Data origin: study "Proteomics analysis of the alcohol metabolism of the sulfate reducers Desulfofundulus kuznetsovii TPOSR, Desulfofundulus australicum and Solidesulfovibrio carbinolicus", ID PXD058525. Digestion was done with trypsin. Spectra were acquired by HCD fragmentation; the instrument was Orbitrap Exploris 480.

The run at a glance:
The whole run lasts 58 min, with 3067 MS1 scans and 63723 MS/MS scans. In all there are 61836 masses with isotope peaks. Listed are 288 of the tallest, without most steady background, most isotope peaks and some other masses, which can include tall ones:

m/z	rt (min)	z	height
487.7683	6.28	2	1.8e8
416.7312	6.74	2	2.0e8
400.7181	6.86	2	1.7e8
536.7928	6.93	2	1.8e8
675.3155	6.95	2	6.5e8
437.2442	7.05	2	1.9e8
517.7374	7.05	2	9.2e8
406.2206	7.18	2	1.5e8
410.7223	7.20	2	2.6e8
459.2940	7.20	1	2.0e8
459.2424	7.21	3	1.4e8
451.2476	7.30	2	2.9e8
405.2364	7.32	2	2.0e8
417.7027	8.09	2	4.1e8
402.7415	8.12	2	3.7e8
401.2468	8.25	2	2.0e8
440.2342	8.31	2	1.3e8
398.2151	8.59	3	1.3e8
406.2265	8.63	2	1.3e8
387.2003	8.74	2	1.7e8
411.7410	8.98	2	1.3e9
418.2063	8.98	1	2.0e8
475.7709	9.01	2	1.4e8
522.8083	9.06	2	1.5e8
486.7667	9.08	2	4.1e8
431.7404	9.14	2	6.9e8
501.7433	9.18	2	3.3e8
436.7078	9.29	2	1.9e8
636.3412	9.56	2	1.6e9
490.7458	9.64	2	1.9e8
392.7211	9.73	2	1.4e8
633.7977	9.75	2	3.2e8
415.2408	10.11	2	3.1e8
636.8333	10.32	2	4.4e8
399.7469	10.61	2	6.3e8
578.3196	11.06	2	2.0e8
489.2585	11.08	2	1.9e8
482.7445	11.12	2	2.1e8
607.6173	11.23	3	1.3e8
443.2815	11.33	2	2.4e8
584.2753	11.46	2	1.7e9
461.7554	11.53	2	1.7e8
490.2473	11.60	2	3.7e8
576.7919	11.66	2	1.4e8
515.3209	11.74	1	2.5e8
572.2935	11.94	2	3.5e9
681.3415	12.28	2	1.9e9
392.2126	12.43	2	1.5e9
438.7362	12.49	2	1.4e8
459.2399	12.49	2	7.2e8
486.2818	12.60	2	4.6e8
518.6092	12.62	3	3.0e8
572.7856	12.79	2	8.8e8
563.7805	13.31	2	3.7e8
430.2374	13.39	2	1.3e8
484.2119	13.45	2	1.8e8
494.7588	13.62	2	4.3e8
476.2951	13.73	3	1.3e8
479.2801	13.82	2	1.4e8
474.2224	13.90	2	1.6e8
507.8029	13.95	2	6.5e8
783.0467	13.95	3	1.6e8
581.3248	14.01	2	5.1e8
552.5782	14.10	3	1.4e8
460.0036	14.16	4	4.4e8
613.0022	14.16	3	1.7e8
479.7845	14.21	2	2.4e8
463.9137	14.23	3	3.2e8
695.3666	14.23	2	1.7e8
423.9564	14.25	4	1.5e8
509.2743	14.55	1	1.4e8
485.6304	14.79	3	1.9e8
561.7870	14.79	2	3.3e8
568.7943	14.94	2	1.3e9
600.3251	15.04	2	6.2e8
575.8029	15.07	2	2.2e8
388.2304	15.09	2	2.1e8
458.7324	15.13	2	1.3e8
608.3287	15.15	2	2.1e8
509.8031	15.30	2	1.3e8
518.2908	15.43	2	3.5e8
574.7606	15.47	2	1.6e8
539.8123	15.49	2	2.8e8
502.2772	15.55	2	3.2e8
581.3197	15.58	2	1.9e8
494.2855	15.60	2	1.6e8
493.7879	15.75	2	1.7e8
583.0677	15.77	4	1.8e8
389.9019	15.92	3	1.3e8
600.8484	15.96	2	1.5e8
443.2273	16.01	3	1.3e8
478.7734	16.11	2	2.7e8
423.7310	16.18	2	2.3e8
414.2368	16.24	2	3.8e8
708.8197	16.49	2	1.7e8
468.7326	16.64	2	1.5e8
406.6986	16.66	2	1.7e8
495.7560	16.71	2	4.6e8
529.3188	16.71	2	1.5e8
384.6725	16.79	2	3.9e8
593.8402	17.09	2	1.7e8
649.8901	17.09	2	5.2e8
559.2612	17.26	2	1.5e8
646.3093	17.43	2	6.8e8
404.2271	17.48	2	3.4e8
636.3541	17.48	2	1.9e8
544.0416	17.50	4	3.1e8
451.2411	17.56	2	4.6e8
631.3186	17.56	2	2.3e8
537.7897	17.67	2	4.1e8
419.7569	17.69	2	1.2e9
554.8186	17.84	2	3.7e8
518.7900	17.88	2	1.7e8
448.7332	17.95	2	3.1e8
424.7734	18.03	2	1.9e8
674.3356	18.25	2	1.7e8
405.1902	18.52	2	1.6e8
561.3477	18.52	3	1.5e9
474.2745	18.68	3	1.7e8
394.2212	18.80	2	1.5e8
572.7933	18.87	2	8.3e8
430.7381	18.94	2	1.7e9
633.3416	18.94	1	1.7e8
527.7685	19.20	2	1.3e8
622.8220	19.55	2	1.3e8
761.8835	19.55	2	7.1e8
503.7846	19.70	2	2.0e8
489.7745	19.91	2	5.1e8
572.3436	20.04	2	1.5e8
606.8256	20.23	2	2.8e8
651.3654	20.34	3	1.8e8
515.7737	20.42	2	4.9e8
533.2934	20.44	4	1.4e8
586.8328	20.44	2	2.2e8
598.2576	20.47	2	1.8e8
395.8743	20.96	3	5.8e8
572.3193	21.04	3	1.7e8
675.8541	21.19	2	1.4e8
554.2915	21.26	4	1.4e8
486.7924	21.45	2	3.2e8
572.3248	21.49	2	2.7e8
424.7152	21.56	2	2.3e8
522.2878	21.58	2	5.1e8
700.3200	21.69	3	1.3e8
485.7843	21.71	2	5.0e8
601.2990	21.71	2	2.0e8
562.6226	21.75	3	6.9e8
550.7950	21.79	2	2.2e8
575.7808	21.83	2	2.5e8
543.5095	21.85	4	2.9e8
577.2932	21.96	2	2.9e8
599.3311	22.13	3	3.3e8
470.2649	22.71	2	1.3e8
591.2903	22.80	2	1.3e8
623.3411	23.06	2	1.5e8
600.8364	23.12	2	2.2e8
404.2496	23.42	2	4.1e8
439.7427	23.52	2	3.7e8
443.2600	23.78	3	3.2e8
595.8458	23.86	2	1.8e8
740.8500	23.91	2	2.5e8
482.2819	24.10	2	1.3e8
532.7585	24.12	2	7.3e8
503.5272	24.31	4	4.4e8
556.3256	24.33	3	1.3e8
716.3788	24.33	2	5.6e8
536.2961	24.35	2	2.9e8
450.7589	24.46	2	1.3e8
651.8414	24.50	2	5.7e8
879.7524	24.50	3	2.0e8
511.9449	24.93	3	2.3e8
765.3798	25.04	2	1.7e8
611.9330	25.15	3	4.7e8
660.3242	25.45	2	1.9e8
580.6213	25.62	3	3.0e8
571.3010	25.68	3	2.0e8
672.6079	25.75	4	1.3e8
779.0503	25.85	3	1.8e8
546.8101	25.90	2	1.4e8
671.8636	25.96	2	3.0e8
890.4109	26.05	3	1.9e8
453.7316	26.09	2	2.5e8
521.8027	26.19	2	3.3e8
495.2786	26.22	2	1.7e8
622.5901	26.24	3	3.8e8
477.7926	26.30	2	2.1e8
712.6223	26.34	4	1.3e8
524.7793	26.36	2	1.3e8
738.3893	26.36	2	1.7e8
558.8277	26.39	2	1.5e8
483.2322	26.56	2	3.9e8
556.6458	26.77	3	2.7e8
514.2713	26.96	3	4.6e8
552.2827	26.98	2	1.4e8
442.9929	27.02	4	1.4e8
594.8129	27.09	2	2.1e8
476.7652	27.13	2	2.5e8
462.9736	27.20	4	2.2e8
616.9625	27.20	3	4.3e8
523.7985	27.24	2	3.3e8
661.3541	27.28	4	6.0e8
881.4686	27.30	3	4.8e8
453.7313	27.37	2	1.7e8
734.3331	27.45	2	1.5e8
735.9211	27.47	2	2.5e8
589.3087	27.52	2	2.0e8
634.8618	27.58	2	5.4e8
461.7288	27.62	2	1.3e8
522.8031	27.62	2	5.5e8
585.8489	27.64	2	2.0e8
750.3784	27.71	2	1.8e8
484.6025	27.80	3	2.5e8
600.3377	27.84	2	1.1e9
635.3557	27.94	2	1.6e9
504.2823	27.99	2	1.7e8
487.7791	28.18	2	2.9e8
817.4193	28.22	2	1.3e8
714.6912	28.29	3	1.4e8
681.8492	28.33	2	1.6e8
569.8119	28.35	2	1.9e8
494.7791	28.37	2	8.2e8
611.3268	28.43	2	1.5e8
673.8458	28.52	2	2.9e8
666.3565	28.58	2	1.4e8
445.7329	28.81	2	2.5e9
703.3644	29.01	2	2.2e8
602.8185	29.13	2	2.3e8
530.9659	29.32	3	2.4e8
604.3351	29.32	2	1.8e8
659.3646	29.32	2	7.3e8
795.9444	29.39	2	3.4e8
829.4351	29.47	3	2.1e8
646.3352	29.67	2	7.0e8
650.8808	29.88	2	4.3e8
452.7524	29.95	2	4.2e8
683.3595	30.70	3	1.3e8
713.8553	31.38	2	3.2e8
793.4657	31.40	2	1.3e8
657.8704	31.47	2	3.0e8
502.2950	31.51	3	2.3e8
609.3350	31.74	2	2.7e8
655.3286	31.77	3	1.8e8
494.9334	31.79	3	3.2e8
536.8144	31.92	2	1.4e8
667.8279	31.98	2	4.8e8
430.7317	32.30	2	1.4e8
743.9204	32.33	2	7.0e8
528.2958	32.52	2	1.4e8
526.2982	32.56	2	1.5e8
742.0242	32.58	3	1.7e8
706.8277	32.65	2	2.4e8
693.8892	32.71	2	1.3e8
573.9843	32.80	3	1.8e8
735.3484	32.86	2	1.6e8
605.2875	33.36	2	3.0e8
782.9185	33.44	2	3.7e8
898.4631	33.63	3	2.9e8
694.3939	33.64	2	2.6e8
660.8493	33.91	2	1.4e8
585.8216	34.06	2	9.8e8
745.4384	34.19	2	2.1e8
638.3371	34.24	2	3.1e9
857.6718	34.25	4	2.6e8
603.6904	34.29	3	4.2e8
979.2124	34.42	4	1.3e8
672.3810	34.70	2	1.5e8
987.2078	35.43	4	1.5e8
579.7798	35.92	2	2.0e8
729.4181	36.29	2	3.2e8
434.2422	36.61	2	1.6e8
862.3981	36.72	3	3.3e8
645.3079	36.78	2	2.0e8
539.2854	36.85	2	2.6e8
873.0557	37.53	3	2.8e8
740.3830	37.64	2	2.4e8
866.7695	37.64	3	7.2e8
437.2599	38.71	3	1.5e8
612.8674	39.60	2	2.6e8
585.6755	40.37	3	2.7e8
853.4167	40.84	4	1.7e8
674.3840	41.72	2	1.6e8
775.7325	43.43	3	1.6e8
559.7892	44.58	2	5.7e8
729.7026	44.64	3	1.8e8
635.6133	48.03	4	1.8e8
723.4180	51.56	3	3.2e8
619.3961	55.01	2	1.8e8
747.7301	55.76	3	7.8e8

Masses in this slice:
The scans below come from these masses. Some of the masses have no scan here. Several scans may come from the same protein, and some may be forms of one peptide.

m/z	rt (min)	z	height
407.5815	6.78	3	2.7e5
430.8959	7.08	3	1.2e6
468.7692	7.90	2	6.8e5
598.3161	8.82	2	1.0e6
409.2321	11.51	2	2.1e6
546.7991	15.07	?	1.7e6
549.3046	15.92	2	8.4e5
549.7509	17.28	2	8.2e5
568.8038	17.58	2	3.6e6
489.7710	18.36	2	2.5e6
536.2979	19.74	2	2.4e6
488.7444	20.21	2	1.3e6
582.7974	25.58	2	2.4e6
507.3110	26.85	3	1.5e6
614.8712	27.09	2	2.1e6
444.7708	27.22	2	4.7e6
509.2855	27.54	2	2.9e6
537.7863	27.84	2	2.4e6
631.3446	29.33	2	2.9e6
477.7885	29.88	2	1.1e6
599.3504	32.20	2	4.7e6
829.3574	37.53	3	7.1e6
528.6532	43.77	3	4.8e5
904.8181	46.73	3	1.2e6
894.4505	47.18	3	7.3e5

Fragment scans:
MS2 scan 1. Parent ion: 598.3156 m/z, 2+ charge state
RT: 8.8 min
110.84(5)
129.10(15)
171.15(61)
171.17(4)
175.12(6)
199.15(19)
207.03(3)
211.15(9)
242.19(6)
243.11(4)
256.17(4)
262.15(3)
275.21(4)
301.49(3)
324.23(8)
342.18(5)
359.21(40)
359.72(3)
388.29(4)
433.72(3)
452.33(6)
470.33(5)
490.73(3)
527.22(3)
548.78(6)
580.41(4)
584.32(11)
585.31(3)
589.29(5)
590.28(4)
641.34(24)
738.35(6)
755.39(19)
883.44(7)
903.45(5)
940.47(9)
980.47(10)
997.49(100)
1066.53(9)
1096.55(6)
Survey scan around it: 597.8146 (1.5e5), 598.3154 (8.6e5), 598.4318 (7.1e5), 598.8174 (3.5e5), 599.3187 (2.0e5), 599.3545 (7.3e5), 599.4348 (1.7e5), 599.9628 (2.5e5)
Ion assignments: {"175.12": "y1 +R", "262.15": "y2 +S", "359.21": "y3 +P", "584.32": "y5 +PQ", "641.34": "y6 +G", "755.39": "y7 +N", "883.44": "y8 +Q", "940.47": "y9 +G", "997.49": "y10 +G", "1096.55": "y11 +V", "548.78": "y11++", "199.15": "b2 +VV", "256.17": "b3 +G", "342.18": "y3-NH3", "738.35": "y7-NH3", "980.47": "y10-NH3", "490.73": "y10-NH3++", "171.15": "a2", "243.11": "int QN"}
Best match: VVGGQNGPQPSR, almost certain
Protein: Glycosyltransferase (C3Y92_20270, A0A4P6I652, Solidesulfovibrio carbinolicus)

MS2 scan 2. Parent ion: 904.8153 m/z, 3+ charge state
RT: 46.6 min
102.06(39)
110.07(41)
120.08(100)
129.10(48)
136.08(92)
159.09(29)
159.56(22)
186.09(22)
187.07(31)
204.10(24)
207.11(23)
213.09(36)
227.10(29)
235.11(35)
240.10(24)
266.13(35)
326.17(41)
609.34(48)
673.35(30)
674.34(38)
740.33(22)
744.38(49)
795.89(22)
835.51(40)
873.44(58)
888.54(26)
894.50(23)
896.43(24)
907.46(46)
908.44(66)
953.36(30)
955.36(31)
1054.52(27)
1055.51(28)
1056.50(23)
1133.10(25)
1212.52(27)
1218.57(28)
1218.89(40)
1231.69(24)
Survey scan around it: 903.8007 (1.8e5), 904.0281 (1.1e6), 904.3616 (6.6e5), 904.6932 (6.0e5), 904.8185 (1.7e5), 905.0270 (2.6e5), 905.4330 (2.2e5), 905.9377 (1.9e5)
Ion assignments: -
Best match: no peptide assigned

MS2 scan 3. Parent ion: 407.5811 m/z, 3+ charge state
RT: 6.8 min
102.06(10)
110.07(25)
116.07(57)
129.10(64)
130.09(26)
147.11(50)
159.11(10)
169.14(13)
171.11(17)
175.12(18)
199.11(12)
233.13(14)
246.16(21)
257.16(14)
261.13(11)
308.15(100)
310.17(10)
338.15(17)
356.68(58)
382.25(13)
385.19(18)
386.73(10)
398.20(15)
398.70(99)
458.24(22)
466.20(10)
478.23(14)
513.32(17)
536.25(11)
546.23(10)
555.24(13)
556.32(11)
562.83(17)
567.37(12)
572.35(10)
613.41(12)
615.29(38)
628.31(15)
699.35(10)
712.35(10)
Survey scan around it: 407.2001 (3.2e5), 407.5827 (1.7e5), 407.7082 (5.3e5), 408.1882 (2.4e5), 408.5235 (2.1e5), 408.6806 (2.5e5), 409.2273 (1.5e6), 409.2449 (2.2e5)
Ion assignments: {"175.12": "y1 +R", "246.16": "y2 +A", "458.24": "y4 +PD", "567.37": "b5", "382.25": "b7++ +PV"}
Best match: KRGPKPVPDAR, more likely than not
Protein: Chromosome partitioning protein ParB (C3Y92_00075, A0A4P6HF54, Solidesulfovibrio carbinolicus), if the peptide is right
Probably mixed in: TPHEAMK (2+, m/z 407.20): y1 147.11, b2 199.11, y4 478.23, b5 536.25, y5 615.29, y6 712.35

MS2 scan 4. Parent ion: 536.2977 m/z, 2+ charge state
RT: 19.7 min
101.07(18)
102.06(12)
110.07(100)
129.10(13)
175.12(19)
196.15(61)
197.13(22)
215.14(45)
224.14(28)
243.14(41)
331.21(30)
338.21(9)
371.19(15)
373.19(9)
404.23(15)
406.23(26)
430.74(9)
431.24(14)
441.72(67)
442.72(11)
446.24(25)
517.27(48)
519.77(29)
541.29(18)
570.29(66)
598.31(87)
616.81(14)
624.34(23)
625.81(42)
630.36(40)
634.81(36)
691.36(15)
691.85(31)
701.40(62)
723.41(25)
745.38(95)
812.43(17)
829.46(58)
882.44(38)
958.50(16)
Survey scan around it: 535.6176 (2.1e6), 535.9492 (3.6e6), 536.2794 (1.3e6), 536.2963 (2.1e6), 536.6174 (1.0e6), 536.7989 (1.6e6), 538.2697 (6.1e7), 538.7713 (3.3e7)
Ion assignments: {"175.12": "y1 +R", "331.21": "y3 +VG", "446.24": "y4 +D", "517.27": "y5 +A", "630.36": "y6 +L", "701.40": "y7 +A", "829.46": "y8 +Q", "958.50": "y9 +E", "243.14": "b2 +IE", "371.19": "b3 +Q", "812.43": "y8-NH3", "406.23": "y8-H2O++", "215.14": "a2", "101.07": "imm(Q)", "102.06": "imm(E)"}
Best match: IEQALADVGR, almost certain
Protein: PLP-dependent aminotransferase family protein (C3Y92_15435, A0A4P6HNA6, Solidesulfovibrio carbinolicus)

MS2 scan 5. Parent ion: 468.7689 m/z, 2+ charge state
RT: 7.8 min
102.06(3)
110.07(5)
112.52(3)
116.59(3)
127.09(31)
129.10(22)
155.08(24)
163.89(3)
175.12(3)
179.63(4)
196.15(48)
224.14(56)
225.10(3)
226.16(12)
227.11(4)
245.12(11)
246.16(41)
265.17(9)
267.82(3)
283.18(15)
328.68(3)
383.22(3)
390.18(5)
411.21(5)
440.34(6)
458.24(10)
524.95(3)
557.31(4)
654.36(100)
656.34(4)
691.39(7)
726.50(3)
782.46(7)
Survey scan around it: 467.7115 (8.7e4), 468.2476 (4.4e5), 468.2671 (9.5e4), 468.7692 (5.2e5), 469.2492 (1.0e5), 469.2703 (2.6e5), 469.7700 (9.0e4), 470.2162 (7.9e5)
Ion assignments: {"175.12": "y1 +R", "246.16": "y2 +A", "458.24": "y4 +PD", "557.31": "y5 +V", "654.36": "y6 +P", "782.46": "y7 +K", "155.08": "b2 +GP", "283.18": "b3 +K", "691.39": "b7", "383.22": "y7-NH3++", "265.17": "b3-H2O", "127.09": "a2", "226.16": "int PK"}
Best match: GPKPVPDAR, almost certain
Protein: Chromosome partitioning protein ParB (C3Y92_00075, A0A4P6HF54, Solidesulfovibrio carbinolicus)

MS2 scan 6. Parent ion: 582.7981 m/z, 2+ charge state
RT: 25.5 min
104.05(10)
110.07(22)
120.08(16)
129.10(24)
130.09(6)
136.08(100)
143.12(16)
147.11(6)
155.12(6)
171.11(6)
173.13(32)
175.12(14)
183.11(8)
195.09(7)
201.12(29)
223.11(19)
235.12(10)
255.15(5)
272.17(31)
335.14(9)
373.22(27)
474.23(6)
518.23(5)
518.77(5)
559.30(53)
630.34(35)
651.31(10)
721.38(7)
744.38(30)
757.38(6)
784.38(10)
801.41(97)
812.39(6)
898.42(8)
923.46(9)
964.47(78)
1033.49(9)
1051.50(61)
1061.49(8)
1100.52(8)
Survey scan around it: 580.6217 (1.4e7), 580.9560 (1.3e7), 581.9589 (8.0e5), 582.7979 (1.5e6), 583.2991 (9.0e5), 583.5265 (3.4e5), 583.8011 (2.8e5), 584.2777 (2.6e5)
Ion assignments: {"175.12": "y1 +R", "272.17": "y2 +P", "373.22": "y3 +T", "559.30": "y4 +W", "630.34": "y5 +A", "744.38": "y6 +N", "801.41": "y7 +G", "964.47": "y8 +Y", "1051.50": "y9 +S", "201.12": "b2 +LS", "255.15": "y2-NH3", "784.38": "y7-NH3", "474.23": "y8-NH3++", "1033.49": "y9-H2O", "183.11": "b2-H2O", "173.13": "a2", "335.14": "int YGN", "136.08": "imm(Y)"}
Best match: LSYGNAWTPR, almost certain
Protein: PLP-dependent aminotransferase family protein (C3Y92_15435, A0A4P6HNA6, Solidesulfovibrio carbinolicus)

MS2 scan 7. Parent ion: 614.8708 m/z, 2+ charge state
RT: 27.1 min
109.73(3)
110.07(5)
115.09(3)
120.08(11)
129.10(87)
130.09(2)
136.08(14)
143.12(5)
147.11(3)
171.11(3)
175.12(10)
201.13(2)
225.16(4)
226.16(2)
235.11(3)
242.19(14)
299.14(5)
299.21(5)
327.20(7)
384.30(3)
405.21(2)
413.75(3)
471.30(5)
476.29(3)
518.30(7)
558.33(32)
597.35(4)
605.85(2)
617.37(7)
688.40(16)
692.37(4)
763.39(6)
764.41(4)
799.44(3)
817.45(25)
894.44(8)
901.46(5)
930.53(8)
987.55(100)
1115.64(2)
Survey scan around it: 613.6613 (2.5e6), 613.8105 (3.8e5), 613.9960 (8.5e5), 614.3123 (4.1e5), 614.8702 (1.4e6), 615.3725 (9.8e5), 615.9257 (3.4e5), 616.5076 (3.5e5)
Ion assignments: {"175.12": "y1 +R", "405.21": "y3 +TE", "518.30": "y4 +L", "617.37": "y5 +V", "688.40": "y6 +A", "817.45": "y7 +E", "930.53": "y8 +L", "987.55": "y9 +G", "1115.64": "y10 +K", "558.33": "y10++", "242.19": "b2 +LK", "299.21": "b3 +G", "799.44": "y7-H2O", "225.16": "b2-NH3", "143.12": "int GL-CO", "171.11": "int GL"}
Best match: LKGLEAVLTER, almost certain
Protein: Chromosome partitioning protein ParB (C3Y92_00075, A0A4P6HF54, Solidesulfovibrio carbinolicus)

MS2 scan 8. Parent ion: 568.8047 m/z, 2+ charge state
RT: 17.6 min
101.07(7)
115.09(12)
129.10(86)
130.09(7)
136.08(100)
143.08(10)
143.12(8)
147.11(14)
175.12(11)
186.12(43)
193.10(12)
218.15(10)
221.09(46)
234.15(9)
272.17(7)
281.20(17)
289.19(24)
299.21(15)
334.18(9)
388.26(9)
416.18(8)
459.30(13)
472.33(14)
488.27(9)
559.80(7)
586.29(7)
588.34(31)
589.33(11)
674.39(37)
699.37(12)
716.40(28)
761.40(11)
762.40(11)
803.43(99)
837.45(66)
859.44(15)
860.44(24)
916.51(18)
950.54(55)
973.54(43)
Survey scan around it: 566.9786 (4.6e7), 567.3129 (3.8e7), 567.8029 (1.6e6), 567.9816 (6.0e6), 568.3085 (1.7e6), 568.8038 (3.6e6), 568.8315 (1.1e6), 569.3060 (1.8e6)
Ion assignments: {"147.11": "y1 +K", "218.15": "y2 +A", "289.19": "y3 +A", "388.26": "y4 +V", "459.30": "y5 +A", "588.34": "y6 +E", "716.40": "y7 +Q", "803.43": "y8 +S", "916.51": "y9 +L", "973.54": "y10 +G", "221.09": "b2 +YG", "334.18": "b3 +L", "129.10": "y1-H2O", "130.09": "y1-NH3", "699.37": "y7-NH3", "193.10": "a2", "559.80": "parent-H2O++", "115.09": "int AA-CO", "143.08": "int AA", "416.18": "int SQEA", "101.07": "imm(Q)", "136.08": "imm(Y)"}
Best match: YGLSQEAVAAK, almost certain
Protein: Chromosome partitioning protein ParB (C3Y92_00075, A0A4P6HF54, Solidesulfovibrio carbinolicus)
Probably mixed in: GKLYSDVVVR (2+, m/z 568.33): y1 175.12, b2 186.12, b3 299.21, y4 472.33, y6 674.39, y7 837.45, y8 950.54

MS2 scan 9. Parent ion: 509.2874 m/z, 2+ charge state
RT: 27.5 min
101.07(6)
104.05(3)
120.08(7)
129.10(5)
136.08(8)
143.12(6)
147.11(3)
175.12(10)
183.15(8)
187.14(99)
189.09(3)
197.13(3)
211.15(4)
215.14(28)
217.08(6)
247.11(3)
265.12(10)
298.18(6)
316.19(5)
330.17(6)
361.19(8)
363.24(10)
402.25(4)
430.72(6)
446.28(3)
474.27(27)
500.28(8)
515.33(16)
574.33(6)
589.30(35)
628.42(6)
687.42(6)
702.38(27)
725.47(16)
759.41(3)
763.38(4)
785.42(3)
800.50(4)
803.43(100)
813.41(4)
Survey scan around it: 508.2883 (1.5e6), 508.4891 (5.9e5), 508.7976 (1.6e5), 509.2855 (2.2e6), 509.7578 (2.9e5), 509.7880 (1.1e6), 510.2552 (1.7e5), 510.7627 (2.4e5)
Ion assignments: {"175.12": "y1 +R", "474.27": "y4 +EAV", "589.30": "y5 +D", "702.38": "y6 +L", "803.43": "y7 +T", "215.14": "b2 +LT", "316.19": "b3 +T", "785.42": "y7-H2O", "197.13": "b2-H2O", "298.18": "b3-H2O", "187.14": "a2", "500.28": "parent-H2O++", "330.17": "int TLD"}
Best match: LTTLDEAVR, almost certain
Protein: Chromosome partitioning protein ParB (C3Y92_00075, A0A4P6HF54, Solidesulfovibrio carbinolicus)
Probably mixed in: EYPILLNR (2+, m/z 509.29): y3 402.25, y4 515.33, y5 628.42, y6 725.47

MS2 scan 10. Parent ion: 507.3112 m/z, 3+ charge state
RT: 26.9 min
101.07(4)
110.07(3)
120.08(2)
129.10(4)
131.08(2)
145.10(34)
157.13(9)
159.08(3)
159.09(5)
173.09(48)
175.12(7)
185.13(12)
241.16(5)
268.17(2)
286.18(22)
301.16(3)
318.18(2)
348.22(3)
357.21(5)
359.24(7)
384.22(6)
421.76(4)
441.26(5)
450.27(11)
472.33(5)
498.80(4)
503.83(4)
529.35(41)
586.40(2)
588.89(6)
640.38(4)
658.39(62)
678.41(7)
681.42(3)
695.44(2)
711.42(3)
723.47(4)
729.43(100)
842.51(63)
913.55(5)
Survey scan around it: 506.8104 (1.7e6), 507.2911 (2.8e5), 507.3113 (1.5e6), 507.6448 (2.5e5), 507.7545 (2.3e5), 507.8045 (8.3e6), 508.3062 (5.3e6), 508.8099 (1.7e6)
Ion assignments: {"175.12": "y1 +R", "586.40": "y5", "723.47": "y6 +H", "503.83": "y9++ +ALV", "588.89": "y11++ +GL", "681.42": "y13++ +GQ", "159.08": "b2 +GT", "131.08": "a2", "101.07": "imm(Q)", "110.07": "imm(H)"}
Best match: GTGQGLALVHGILKR, more likely than not
Protein: histidine kinase (C3Y92_09790, A0A4P6I157, Solidesulfovibrio carbinolicus), if the peptide is right

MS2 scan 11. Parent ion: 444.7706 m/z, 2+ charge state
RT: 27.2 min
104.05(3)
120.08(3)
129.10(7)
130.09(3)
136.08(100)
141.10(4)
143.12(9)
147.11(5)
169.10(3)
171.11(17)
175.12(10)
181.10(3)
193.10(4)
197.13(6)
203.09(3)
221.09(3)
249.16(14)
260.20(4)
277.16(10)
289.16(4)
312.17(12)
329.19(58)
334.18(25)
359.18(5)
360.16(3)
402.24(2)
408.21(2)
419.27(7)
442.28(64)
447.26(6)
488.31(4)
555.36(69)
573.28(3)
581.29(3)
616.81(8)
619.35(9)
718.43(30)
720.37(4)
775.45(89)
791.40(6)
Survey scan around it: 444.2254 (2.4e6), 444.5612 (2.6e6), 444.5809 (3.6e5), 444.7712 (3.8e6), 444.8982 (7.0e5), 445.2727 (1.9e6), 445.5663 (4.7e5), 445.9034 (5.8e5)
Ion assignments: {"175.12": "y1 +R", "329.19": "y3 +PG", "442.28": "y4 +L", "555.36": "y5 +L", "718.43": "y6 +Y", "775.45": "y7 +G", "171.11": "b2 +LG", "334.18": "b3 +Y", "447.26": "b4 +L", "312.17": "y3-NH3", "143.12": "a2", "419.27": "a4", "193.10": "int GY-CO", "221.09": "int GY", "249.16": "int YL-CO", "277.16": "int YL", "136.08": "imm(Y)"}
Best match: LGYLLPGR, almost certain
Protein: PLP-dependent aminotransferase family protein (C3Y92_15435, A0A4P6HNA6, Solidesulfovibrio carbinolicus)

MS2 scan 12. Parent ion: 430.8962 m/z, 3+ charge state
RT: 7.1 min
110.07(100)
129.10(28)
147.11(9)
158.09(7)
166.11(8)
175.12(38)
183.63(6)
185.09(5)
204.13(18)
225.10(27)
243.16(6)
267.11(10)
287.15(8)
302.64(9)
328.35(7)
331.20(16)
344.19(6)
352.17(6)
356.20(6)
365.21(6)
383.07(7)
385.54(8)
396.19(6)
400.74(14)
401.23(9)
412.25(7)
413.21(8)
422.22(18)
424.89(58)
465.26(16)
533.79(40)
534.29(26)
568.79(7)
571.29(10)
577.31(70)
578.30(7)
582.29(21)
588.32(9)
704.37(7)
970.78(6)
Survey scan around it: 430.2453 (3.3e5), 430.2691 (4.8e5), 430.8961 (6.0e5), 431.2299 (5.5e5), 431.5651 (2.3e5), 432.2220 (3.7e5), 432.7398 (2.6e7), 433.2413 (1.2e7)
Ion assignments: {"175.12": "y1 +R", "166.11": "y2++ +R", "588.32": "y5 +AGE", "344.19": "y6++ +V", "400.74": "y7++ +I", "465.26": "y8++ +E", "533.79": "y9++ +H", "577.31": "y10++ +S", "225.10": "b2 +HS", "302.64": "b5++ +HEI", "352.17": "b6++ +V", "158.09": "y1-NH3", "571.29": "y5-NH3", "568.79": "y10-NH3++", "424.89": "parent-H2O+++", "267.11": "int HE", "110.07": "imm(H)"}
Best match: HSHEIVAGERR, almost certain
Protein: Chromosome partitioning protein ParB (C3Y92_00075, A0A4P6HF54, Solidesulfovibrio carbinolicus)

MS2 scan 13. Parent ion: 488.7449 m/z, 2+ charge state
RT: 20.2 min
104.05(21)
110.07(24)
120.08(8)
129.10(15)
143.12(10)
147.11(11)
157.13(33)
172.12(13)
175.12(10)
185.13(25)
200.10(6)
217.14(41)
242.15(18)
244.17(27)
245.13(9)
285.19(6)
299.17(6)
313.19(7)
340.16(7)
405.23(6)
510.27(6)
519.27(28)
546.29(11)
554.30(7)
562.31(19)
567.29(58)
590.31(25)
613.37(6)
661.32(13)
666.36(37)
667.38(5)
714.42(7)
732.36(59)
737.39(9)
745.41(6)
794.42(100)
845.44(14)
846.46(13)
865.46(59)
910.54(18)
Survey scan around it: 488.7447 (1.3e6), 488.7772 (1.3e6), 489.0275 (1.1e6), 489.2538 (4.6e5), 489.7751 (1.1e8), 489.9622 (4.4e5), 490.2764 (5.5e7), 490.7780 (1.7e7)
Ion assignments: {"175.12": "y1 +R", "546.29": "y4 +EEL", "661.32": "y5 +D", "732.36": "y6 +A", "845.44": "y7 +L", "245.13": "b2 +ML", "217.14": "a2", "104.05": "imm(M)"}
Best match: MLADEELR, almost certain
Protein: histidine kinase (C3Y92_09790, A0A4P6I157, Solidesulfovibrio carbinolicus)
Probably mixed in: RFTNALTTHPVTGQALPK (4+, m/z 488.78): y1 147.11, y2 244.17, b3 405.23, b4 519.27, b5 590.31, y6 613.37, y7 714.42, y9 910.54

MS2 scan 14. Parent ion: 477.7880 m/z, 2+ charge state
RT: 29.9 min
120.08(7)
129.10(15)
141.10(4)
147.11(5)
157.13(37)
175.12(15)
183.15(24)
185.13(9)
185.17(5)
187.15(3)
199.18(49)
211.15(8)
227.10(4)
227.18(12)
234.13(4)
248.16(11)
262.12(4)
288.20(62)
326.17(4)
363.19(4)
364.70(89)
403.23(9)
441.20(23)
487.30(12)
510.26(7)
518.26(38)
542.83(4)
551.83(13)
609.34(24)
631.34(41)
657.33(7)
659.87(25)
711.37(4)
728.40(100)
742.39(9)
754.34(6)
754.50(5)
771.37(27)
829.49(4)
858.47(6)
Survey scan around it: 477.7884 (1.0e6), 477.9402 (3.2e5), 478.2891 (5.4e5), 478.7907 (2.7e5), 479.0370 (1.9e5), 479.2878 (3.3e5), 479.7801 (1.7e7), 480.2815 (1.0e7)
Ion assignments: {"175.12": "y1 +R", "288.20": "y2 +I", "403.23": "y3 +D", "518.26": "y4 +D", "631.34": "y5 +L", "728.40": "y6 +P", "364.70": "y6++", "227.18": "b2 +LL", "711.37": "y6-NH3", "199.18": "a2", "183.15": "int LP-CO", "211.15": "int LP", "326.17": "int PLD", "441.20": "int PLDD"}
Best match: LLPLDDIR, almost certain
Protein: Chromosome partitioning protein ParB (C3Y92_00075, A0A4P6HF54, Solidesulfovibrio carbinolicus)
Probably mixed in: AINFFDTK (2+, m/z 478.25): y1 147.11, b2 185.13, y2 248.16, y3 363.19, y4 510.26, y5 657.33, y6 771.37

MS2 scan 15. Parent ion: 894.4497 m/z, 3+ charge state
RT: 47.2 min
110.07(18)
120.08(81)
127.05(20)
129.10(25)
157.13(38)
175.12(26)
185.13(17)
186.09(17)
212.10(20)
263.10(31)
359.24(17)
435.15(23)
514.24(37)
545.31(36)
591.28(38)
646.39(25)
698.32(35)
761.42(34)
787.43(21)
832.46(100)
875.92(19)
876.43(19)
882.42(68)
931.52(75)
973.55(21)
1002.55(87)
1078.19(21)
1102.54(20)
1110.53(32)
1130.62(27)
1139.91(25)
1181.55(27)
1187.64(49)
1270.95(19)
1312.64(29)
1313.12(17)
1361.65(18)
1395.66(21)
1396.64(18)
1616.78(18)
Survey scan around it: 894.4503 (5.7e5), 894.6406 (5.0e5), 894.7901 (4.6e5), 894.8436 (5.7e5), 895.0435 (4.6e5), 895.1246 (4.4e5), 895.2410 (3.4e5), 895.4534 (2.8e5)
Ion assignments: {"175.12": "y1 +R", "646.39": "y6", "761.42": "y7 +D", "832.46": "y8 +A", "931.52": "y9 +V", "1002.55": "y10 +A", "1130.62": "y11 +Q", "1187.64": "y12 +G", "882.42": "b8", "1110.53": "b10 +PM", "1181.55": "b11 +A", "591.28": "b11++", "1395.66": "b13 +VD", "698.32": "b13++", "875.92": "b17++", "157.13": "int LA-CO", "185.13": "int LA", "186.09": "int GQ", "514.24": "int PMAVD", "110.07": "imm(H)", "120.08": "imm(F)"}
Best match: FSHPGNELPMAVDVGQAVADTLAVSR, highly likely
Protein: histidine kinase (C3Y92_09790, A0A4P6I157, Solidesulfovibrio carbinolicus)

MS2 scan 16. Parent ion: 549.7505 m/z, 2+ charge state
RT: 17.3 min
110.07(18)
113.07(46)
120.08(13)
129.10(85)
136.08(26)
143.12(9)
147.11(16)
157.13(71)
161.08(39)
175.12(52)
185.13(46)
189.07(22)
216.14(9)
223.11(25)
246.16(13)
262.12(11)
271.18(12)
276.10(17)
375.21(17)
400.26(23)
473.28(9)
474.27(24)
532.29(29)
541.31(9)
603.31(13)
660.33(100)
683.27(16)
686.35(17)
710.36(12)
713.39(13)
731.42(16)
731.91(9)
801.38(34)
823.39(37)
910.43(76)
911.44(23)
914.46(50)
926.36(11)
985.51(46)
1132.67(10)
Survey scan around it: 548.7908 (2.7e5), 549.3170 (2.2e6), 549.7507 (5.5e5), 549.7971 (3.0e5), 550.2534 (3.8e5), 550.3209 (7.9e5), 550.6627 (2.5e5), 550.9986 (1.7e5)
Ion assignments: {"175.12": "y1 +R", "246.16": "y2 +A", "375.21": "y3 +E", "474.27": "y4 +V", "603.31": "y5 +E", "660.33": "y6 +G", "823.39": "y7 +Y", "910.43": "y8 +S", "189.07": "b2 +GM", "276.10": "b3 +S", "161.08": "a2", "136.08": "imm(Y)"}
Best match: GMSYGEVEAR, almost certain
Protein: Thioesterase (C3Y92_13265, A0A4P6HLR9, Solidesulfovibrio carbinolicus)

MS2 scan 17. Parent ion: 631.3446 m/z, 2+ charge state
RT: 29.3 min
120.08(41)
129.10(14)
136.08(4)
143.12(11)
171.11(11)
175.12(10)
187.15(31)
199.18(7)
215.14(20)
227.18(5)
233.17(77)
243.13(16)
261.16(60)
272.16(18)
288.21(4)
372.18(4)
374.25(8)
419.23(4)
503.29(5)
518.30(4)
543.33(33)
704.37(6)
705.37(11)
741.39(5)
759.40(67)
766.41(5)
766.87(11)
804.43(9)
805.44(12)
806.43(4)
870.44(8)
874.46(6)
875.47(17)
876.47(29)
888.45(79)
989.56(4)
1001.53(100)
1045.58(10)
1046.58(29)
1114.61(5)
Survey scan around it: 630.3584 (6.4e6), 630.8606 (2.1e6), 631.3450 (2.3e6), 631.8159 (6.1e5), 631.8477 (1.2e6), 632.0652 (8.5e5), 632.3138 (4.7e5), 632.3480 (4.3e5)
Ion assignments: {"175.12": "y1 +R", "288.21": "y2 +I", "543.33": "y5 +PSA", "759.40": "y7 +ES", "888.45": "y8 +E", "1001.53": "y9 +L", "1114.61": "y10 +L", "261.16": "b2 +FL", "374.25": "b3 +L", "503.29": "b4 +E", "741.39": "y7-H2O", "870.44": "y8-H2O", "233.17": "a2", "199.18": "int LL-CO", "215.14": "int LE-CO", "227.18": "int LL", "243.13": "int LE", "272.16": "int SAI", "372.18": "int LEE", "120.08": "imm(F)"}
Best match: FLLEESPSAIR, almost certain
Protein: histidine kinase (C3Y92_09790, A0A4P6I157, Solidesulfovibrio carbinolicus)

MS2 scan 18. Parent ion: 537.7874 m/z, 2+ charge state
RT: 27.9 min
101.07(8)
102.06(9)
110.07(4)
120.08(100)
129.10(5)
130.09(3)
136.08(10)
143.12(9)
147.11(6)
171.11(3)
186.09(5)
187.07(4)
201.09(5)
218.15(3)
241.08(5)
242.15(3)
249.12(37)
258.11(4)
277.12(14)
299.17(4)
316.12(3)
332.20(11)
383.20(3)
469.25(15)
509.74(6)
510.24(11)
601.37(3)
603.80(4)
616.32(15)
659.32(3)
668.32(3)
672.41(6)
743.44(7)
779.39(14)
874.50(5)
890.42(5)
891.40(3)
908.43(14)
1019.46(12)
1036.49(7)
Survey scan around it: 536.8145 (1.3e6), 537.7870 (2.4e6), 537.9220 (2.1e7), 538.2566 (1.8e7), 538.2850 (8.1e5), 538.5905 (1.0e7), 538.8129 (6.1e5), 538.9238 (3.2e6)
Ion assignments: {"601.37": "y5", "672.41": "y6 +A", "743.44": "y7 +A", "201.09": "b2 +AE", "102.06": "imm(E)"}
Best match: AEMAALLAER, highly likely
Protein: PLP-dependent aminotransferase family protein (C3Y92_15435, A0A4P6HNA6, Solidesulfovibrio carbinolicus)
Probably mixed in: FEEGLQEYFHNAK (3+, m/z 537.92): y1 147.11, y2 218.15, b2 277.12, y3 332.20, y4 469.25, y5 616.32, y6 779.39, y7 908.43, y8 1036.49

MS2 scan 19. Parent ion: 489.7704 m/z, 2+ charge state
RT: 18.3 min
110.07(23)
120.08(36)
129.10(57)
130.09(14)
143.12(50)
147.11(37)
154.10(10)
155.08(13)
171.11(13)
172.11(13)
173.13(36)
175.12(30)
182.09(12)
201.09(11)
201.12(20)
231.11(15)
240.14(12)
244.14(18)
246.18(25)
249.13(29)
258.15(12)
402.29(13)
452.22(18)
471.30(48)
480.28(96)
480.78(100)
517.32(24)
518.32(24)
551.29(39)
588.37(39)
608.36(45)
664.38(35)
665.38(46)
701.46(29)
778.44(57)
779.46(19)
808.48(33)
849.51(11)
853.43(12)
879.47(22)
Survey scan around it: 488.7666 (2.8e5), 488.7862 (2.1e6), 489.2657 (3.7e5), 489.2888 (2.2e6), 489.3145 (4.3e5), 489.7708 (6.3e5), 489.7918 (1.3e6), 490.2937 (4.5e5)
Ion assignments: {"147.11": "y1 +K", "452.22": "y4 +SSM", "551.29": "y5 +V", "664.38": "y6 +I", "879.47": "y8 +TN", "201.12": "b2 +VT", "129.10": "y1-H2O", "130.09": "y1-NH3", "173.13": "a2"}
Best match: VTNIVSSMK, highly likely
Protein: histidine kinase (C3Y92_09790, A0A4P6I157, Solidesulfovibrio carbinolicus)

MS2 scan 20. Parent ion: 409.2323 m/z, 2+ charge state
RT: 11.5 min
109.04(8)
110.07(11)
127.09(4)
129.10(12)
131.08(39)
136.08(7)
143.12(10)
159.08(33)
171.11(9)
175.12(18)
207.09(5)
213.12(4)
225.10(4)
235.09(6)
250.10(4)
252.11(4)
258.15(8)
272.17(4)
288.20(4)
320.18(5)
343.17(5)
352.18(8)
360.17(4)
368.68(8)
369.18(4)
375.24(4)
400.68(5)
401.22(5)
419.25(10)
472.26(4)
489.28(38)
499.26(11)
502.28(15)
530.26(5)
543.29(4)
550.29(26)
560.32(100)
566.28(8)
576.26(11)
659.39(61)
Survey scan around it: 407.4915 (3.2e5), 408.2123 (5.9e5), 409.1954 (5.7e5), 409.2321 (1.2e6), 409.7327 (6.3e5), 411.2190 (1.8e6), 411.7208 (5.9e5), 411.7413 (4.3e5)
Ion assignments: {"175.12": "y1 +R", "288.20": "y2 +L", "375.24": "y3 +S", "489.28": "y4 +N", "560.32": "y5 +A", "659.39": "y6 +V", "159.08": "b2 +SA", "258.15": "b3 +V", "530.26": "b6 +ANS", "472.26": "y4-NH3", "543.29": "y5-NH3", "131.08": "a2", "143.12": "int AV-CO", "171.11": "int AV"}
Best match: SAVANSLR, almost certain
Protein: Chromosome partitioning protein ParB (C3Y92_00075, A0A4P6HF54, Solidesulfovibrio carbinolicus)

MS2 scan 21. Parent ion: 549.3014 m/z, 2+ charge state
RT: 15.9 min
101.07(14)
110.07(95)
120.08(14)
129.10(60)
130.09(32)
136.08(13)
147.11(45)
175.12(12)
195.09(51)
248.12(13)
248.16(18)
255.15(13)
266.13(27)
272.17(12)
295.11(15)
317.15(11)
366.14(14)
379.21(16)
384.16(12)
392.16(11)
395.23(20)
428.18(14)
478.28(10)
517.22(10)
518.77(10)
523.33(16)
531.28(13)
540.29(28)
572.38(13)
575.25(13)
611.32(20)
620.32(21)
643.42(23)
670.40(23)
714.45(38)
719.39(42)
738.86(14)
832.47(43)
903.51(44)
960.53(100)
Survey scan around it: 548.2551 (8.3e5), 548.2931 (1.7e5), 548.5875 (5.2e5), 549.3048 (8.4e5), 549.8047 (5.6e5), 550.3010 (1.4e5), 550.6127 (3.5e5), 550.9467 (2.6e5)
Ion assignments: {"175.12": "y1 +R", "272.17": "y2 +P", "620.32": "y5 +FSN", "719.39": "y6 +V", "832.47": "y7 +I", "903.51": "y8 +A", "960.53": "y9 +G", "195.09": "b2 +HG", "266.13": "b3 +A", "379.21": "b4 +I", "478.28": "b5 +V", "255.15": "y2-NH3", "248.12": "b3-H2O", "110.07": "imm(H)", "120.08": "imm(F)"}
Best match: HGAIVFSNPR, almost certain
Protein: histidine kinase (C3Y92_09790, A0A4P6I157, Solidesulfovibrio carbinolicus)

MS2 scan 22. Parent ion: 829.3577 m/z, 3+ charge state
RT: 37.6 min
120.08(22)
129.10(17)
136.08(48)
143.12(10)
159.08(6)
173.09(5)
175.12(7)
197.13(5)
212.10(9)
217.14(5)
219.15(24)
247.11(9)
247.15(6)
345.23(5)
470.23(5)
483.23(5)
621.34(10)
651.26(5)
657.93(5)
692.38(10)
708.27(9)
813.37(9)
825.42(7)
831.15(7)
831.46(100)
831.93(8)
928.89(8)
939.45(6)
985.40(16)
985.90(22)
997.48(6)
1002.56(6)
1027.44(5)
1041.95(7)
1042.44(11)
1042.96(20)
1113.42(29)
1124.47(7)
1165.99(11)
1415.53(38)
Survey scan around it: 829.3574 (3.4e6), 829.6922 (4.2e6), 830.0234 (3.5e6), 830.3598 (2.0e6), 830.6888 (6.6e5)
Ion assignments: -
Best match: unassigned

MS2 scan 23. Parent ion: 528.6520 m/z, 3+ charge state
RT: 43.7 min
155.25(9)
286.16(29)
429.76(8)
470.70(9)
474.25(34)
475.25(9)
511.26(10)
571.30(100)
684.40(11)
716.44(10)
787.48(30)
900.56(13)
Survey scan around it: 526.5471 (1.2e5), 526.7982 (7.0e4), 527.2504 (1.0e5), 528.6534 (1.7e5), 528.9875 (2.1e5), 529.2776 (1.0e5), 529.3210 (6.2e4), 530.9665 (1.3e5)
Ion assignments: {"474.25": "y4", "571.30": "y5 +P", "286.16": "y5++", "684.40": "y6 +L", "716.44": "b6", "787.48": "b7 +A", "900.56": "b8 +L"}
Best match: LFKDVIALLPPAMR, highly likely
Protein: histidine kinase (C3Y92_09790, A0A4P6I157, Solidesulfovibrio carbinolicus)

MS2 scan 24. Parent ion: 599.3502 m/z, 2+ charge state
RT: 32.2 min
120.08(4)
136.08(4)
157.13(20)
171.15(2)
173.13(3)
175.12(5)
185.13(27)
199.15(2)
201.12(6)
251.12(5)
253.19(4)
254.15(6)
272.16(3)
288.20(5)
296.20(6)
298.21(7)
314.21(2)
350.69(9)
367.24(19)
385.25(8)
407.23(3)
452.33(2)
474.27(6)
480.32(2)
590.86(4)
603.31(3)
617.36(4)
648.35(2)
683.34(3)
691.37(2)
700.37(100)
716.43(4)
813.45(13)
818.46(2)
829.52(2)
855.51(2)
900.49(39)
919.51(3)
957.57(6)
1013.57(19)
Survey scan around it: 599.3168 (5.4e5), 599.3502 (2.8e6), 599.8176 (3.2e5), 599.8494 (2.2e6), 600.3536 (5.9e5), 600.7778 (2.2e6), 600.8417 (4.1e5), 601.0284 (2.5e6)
Ion assignments: {"175.12": "y1 +R", "288.20": "y2 +L", "474.27": "y4 +GE", "603.31": "y5 +E", "700.37": "y6 +P", "350.69": "y6++", "813.45": "y7 +L", "407.23": "y7++", "900.49": "y8 +S", "1013.57": "y9 +L", "185.13": "b2 +AL", "298.21": "b3 +L", "385.25": "b4 +S", "683.34": "y6-NH3", "367.24": "b4-H2O", "480.32": "b5-H2O", "157.13": "a2", "173.13": "int LS-CO", "201.12": "int LS", "296.20": "int LLS-H2O", "314.21": "int LLS"}
Best match: ALLSLPEGELR, almost certain
Protein: Chromosome partitioning protein ParB (C3Y92_00075, A0A4P6HF54, Solidesulfovibrio carbinolicus)
Probably mixed in: QLGALVVTELR (2+, m/z 599.87): y5 617.36, y6 716.43, y7 829.52, y9 957.57

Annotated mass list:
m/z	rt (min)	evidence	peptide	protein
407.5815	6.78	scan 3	KRGPKPVPDAR (uncertain)	Chromosome partitioning protein ParB (A0A4P6HF54), if the peptide is right
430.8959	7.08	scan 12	HSHEIVAGERR	Chromosome partitioning protein ParB (A0A4P6HF54)
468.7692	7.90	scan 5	GPKPVPDAR	Chromosome partitioning protein ParB (A0A4P6HF54)
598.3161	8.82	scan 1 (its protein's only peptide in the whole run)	VVGGQNGPQPSR	Glycosyltransferase (A0A4P6I652) (rests on one peptide)
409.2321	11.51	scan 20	SAVANSLR	Chromosome partitioning protein ParB (A0A4P6HF54)
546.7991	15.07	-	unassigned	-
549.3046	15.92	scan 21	HGAIVFSNPR	histidine kinase (A0A4P6I157)
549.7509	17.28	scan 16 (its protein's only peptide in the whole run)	GMSYGEVEAR	Thioesterase (A0A4P6HLR9) (rests on one peptide)
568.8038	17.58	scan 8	YGLSQEAVAAK	Chromosome partitioning protein ParB (A0A4P6HF54)
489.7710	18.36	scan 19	VTNIVSSMK	histidine kinase (A0A4P6I157)
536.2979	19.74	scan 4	IEQALADVGR	PLP-dependent aminotransferase family protein (A0A4P6HNA6)
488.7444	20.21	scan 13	MLADEELR	histidine kinase (A0A4P6I157)
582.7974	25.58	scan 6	LSYGNAWTPR	PLP-dependent aminotransferase family protein (A0A4P6HNA6)
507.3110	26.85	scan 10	GTGQGLALVHGILKR (uncertain)	histidine kinase (A0A4P6I157), if the peptide is right
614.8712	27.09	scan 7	LKGLEAVLTER	Chromosome partitioning protein ParB (A0A4P6HF54)
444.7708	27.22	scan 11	LGYLLPGR	PLP-dependent aminotransferase family protein (A0A4P6HNA6)
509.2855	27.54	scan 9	LTTLDEAVR	Chromosome partitioning protein ParB (A0A4P6HF54)
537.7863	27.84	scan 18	AEMAALLAER	PLP-dependent aminotransferase family protein (A0A4P6HNA6)
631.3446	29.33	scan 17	FLLEESPSAIR	histidine kinase (A0A4P6I157)
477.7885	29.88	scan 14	LLPLDDIR	Chromosome partitioning protein ParB (A0A4P6HF54)
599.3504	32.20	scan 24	ALLSLPEGELR	Chromosome partitioning protein ParB (A0A4P6HF54)
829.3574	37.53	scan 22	unassigned	-
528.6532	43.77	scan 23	LFKDVIALLPPAMR	histidine kinase (A0A4P6I157)
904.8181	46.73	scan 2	unassigned	-
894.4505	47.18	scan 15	FSHPGNELPMAVDVGQAVADTLAVSR	histidine kinase (A0A4P6I157)

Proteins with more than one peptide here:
- Scans 4, 6, 11 and 18: 4 peptides of PLP-dependent aminotransferase family protein (C3Y92_15435, A0A4P6HNA6, Solidesulfovibrio carbinolicus). These scans cover residues 273-282, 330-337 and 453-472 of its 488 residues.
- Scans 5, 7, 8, 9, 12, 14, 20 and 24: 8 peptides of Chromosome partitioning protein ParB (C3Y92_00075, A0A4P6HF54, Solidesulfovibrio carbinolicus). These scans cover residues 31-38, 80-90, 144-154, 160-176, 191-201 and 245-264 of its 308 residues. Scan 3 may belong here too.
- Scans 13, 15, 17, 19, 21 and 23: 6 peptides of histidine kinase (C3Y92_09790, A0A4P6I157, Solidesulfovibrio carbinolicus). These scans cover residues 172-185, 295-304, 472-490, 499-507 and 509-534 of its 677 residues. Scan 10 may belong here too.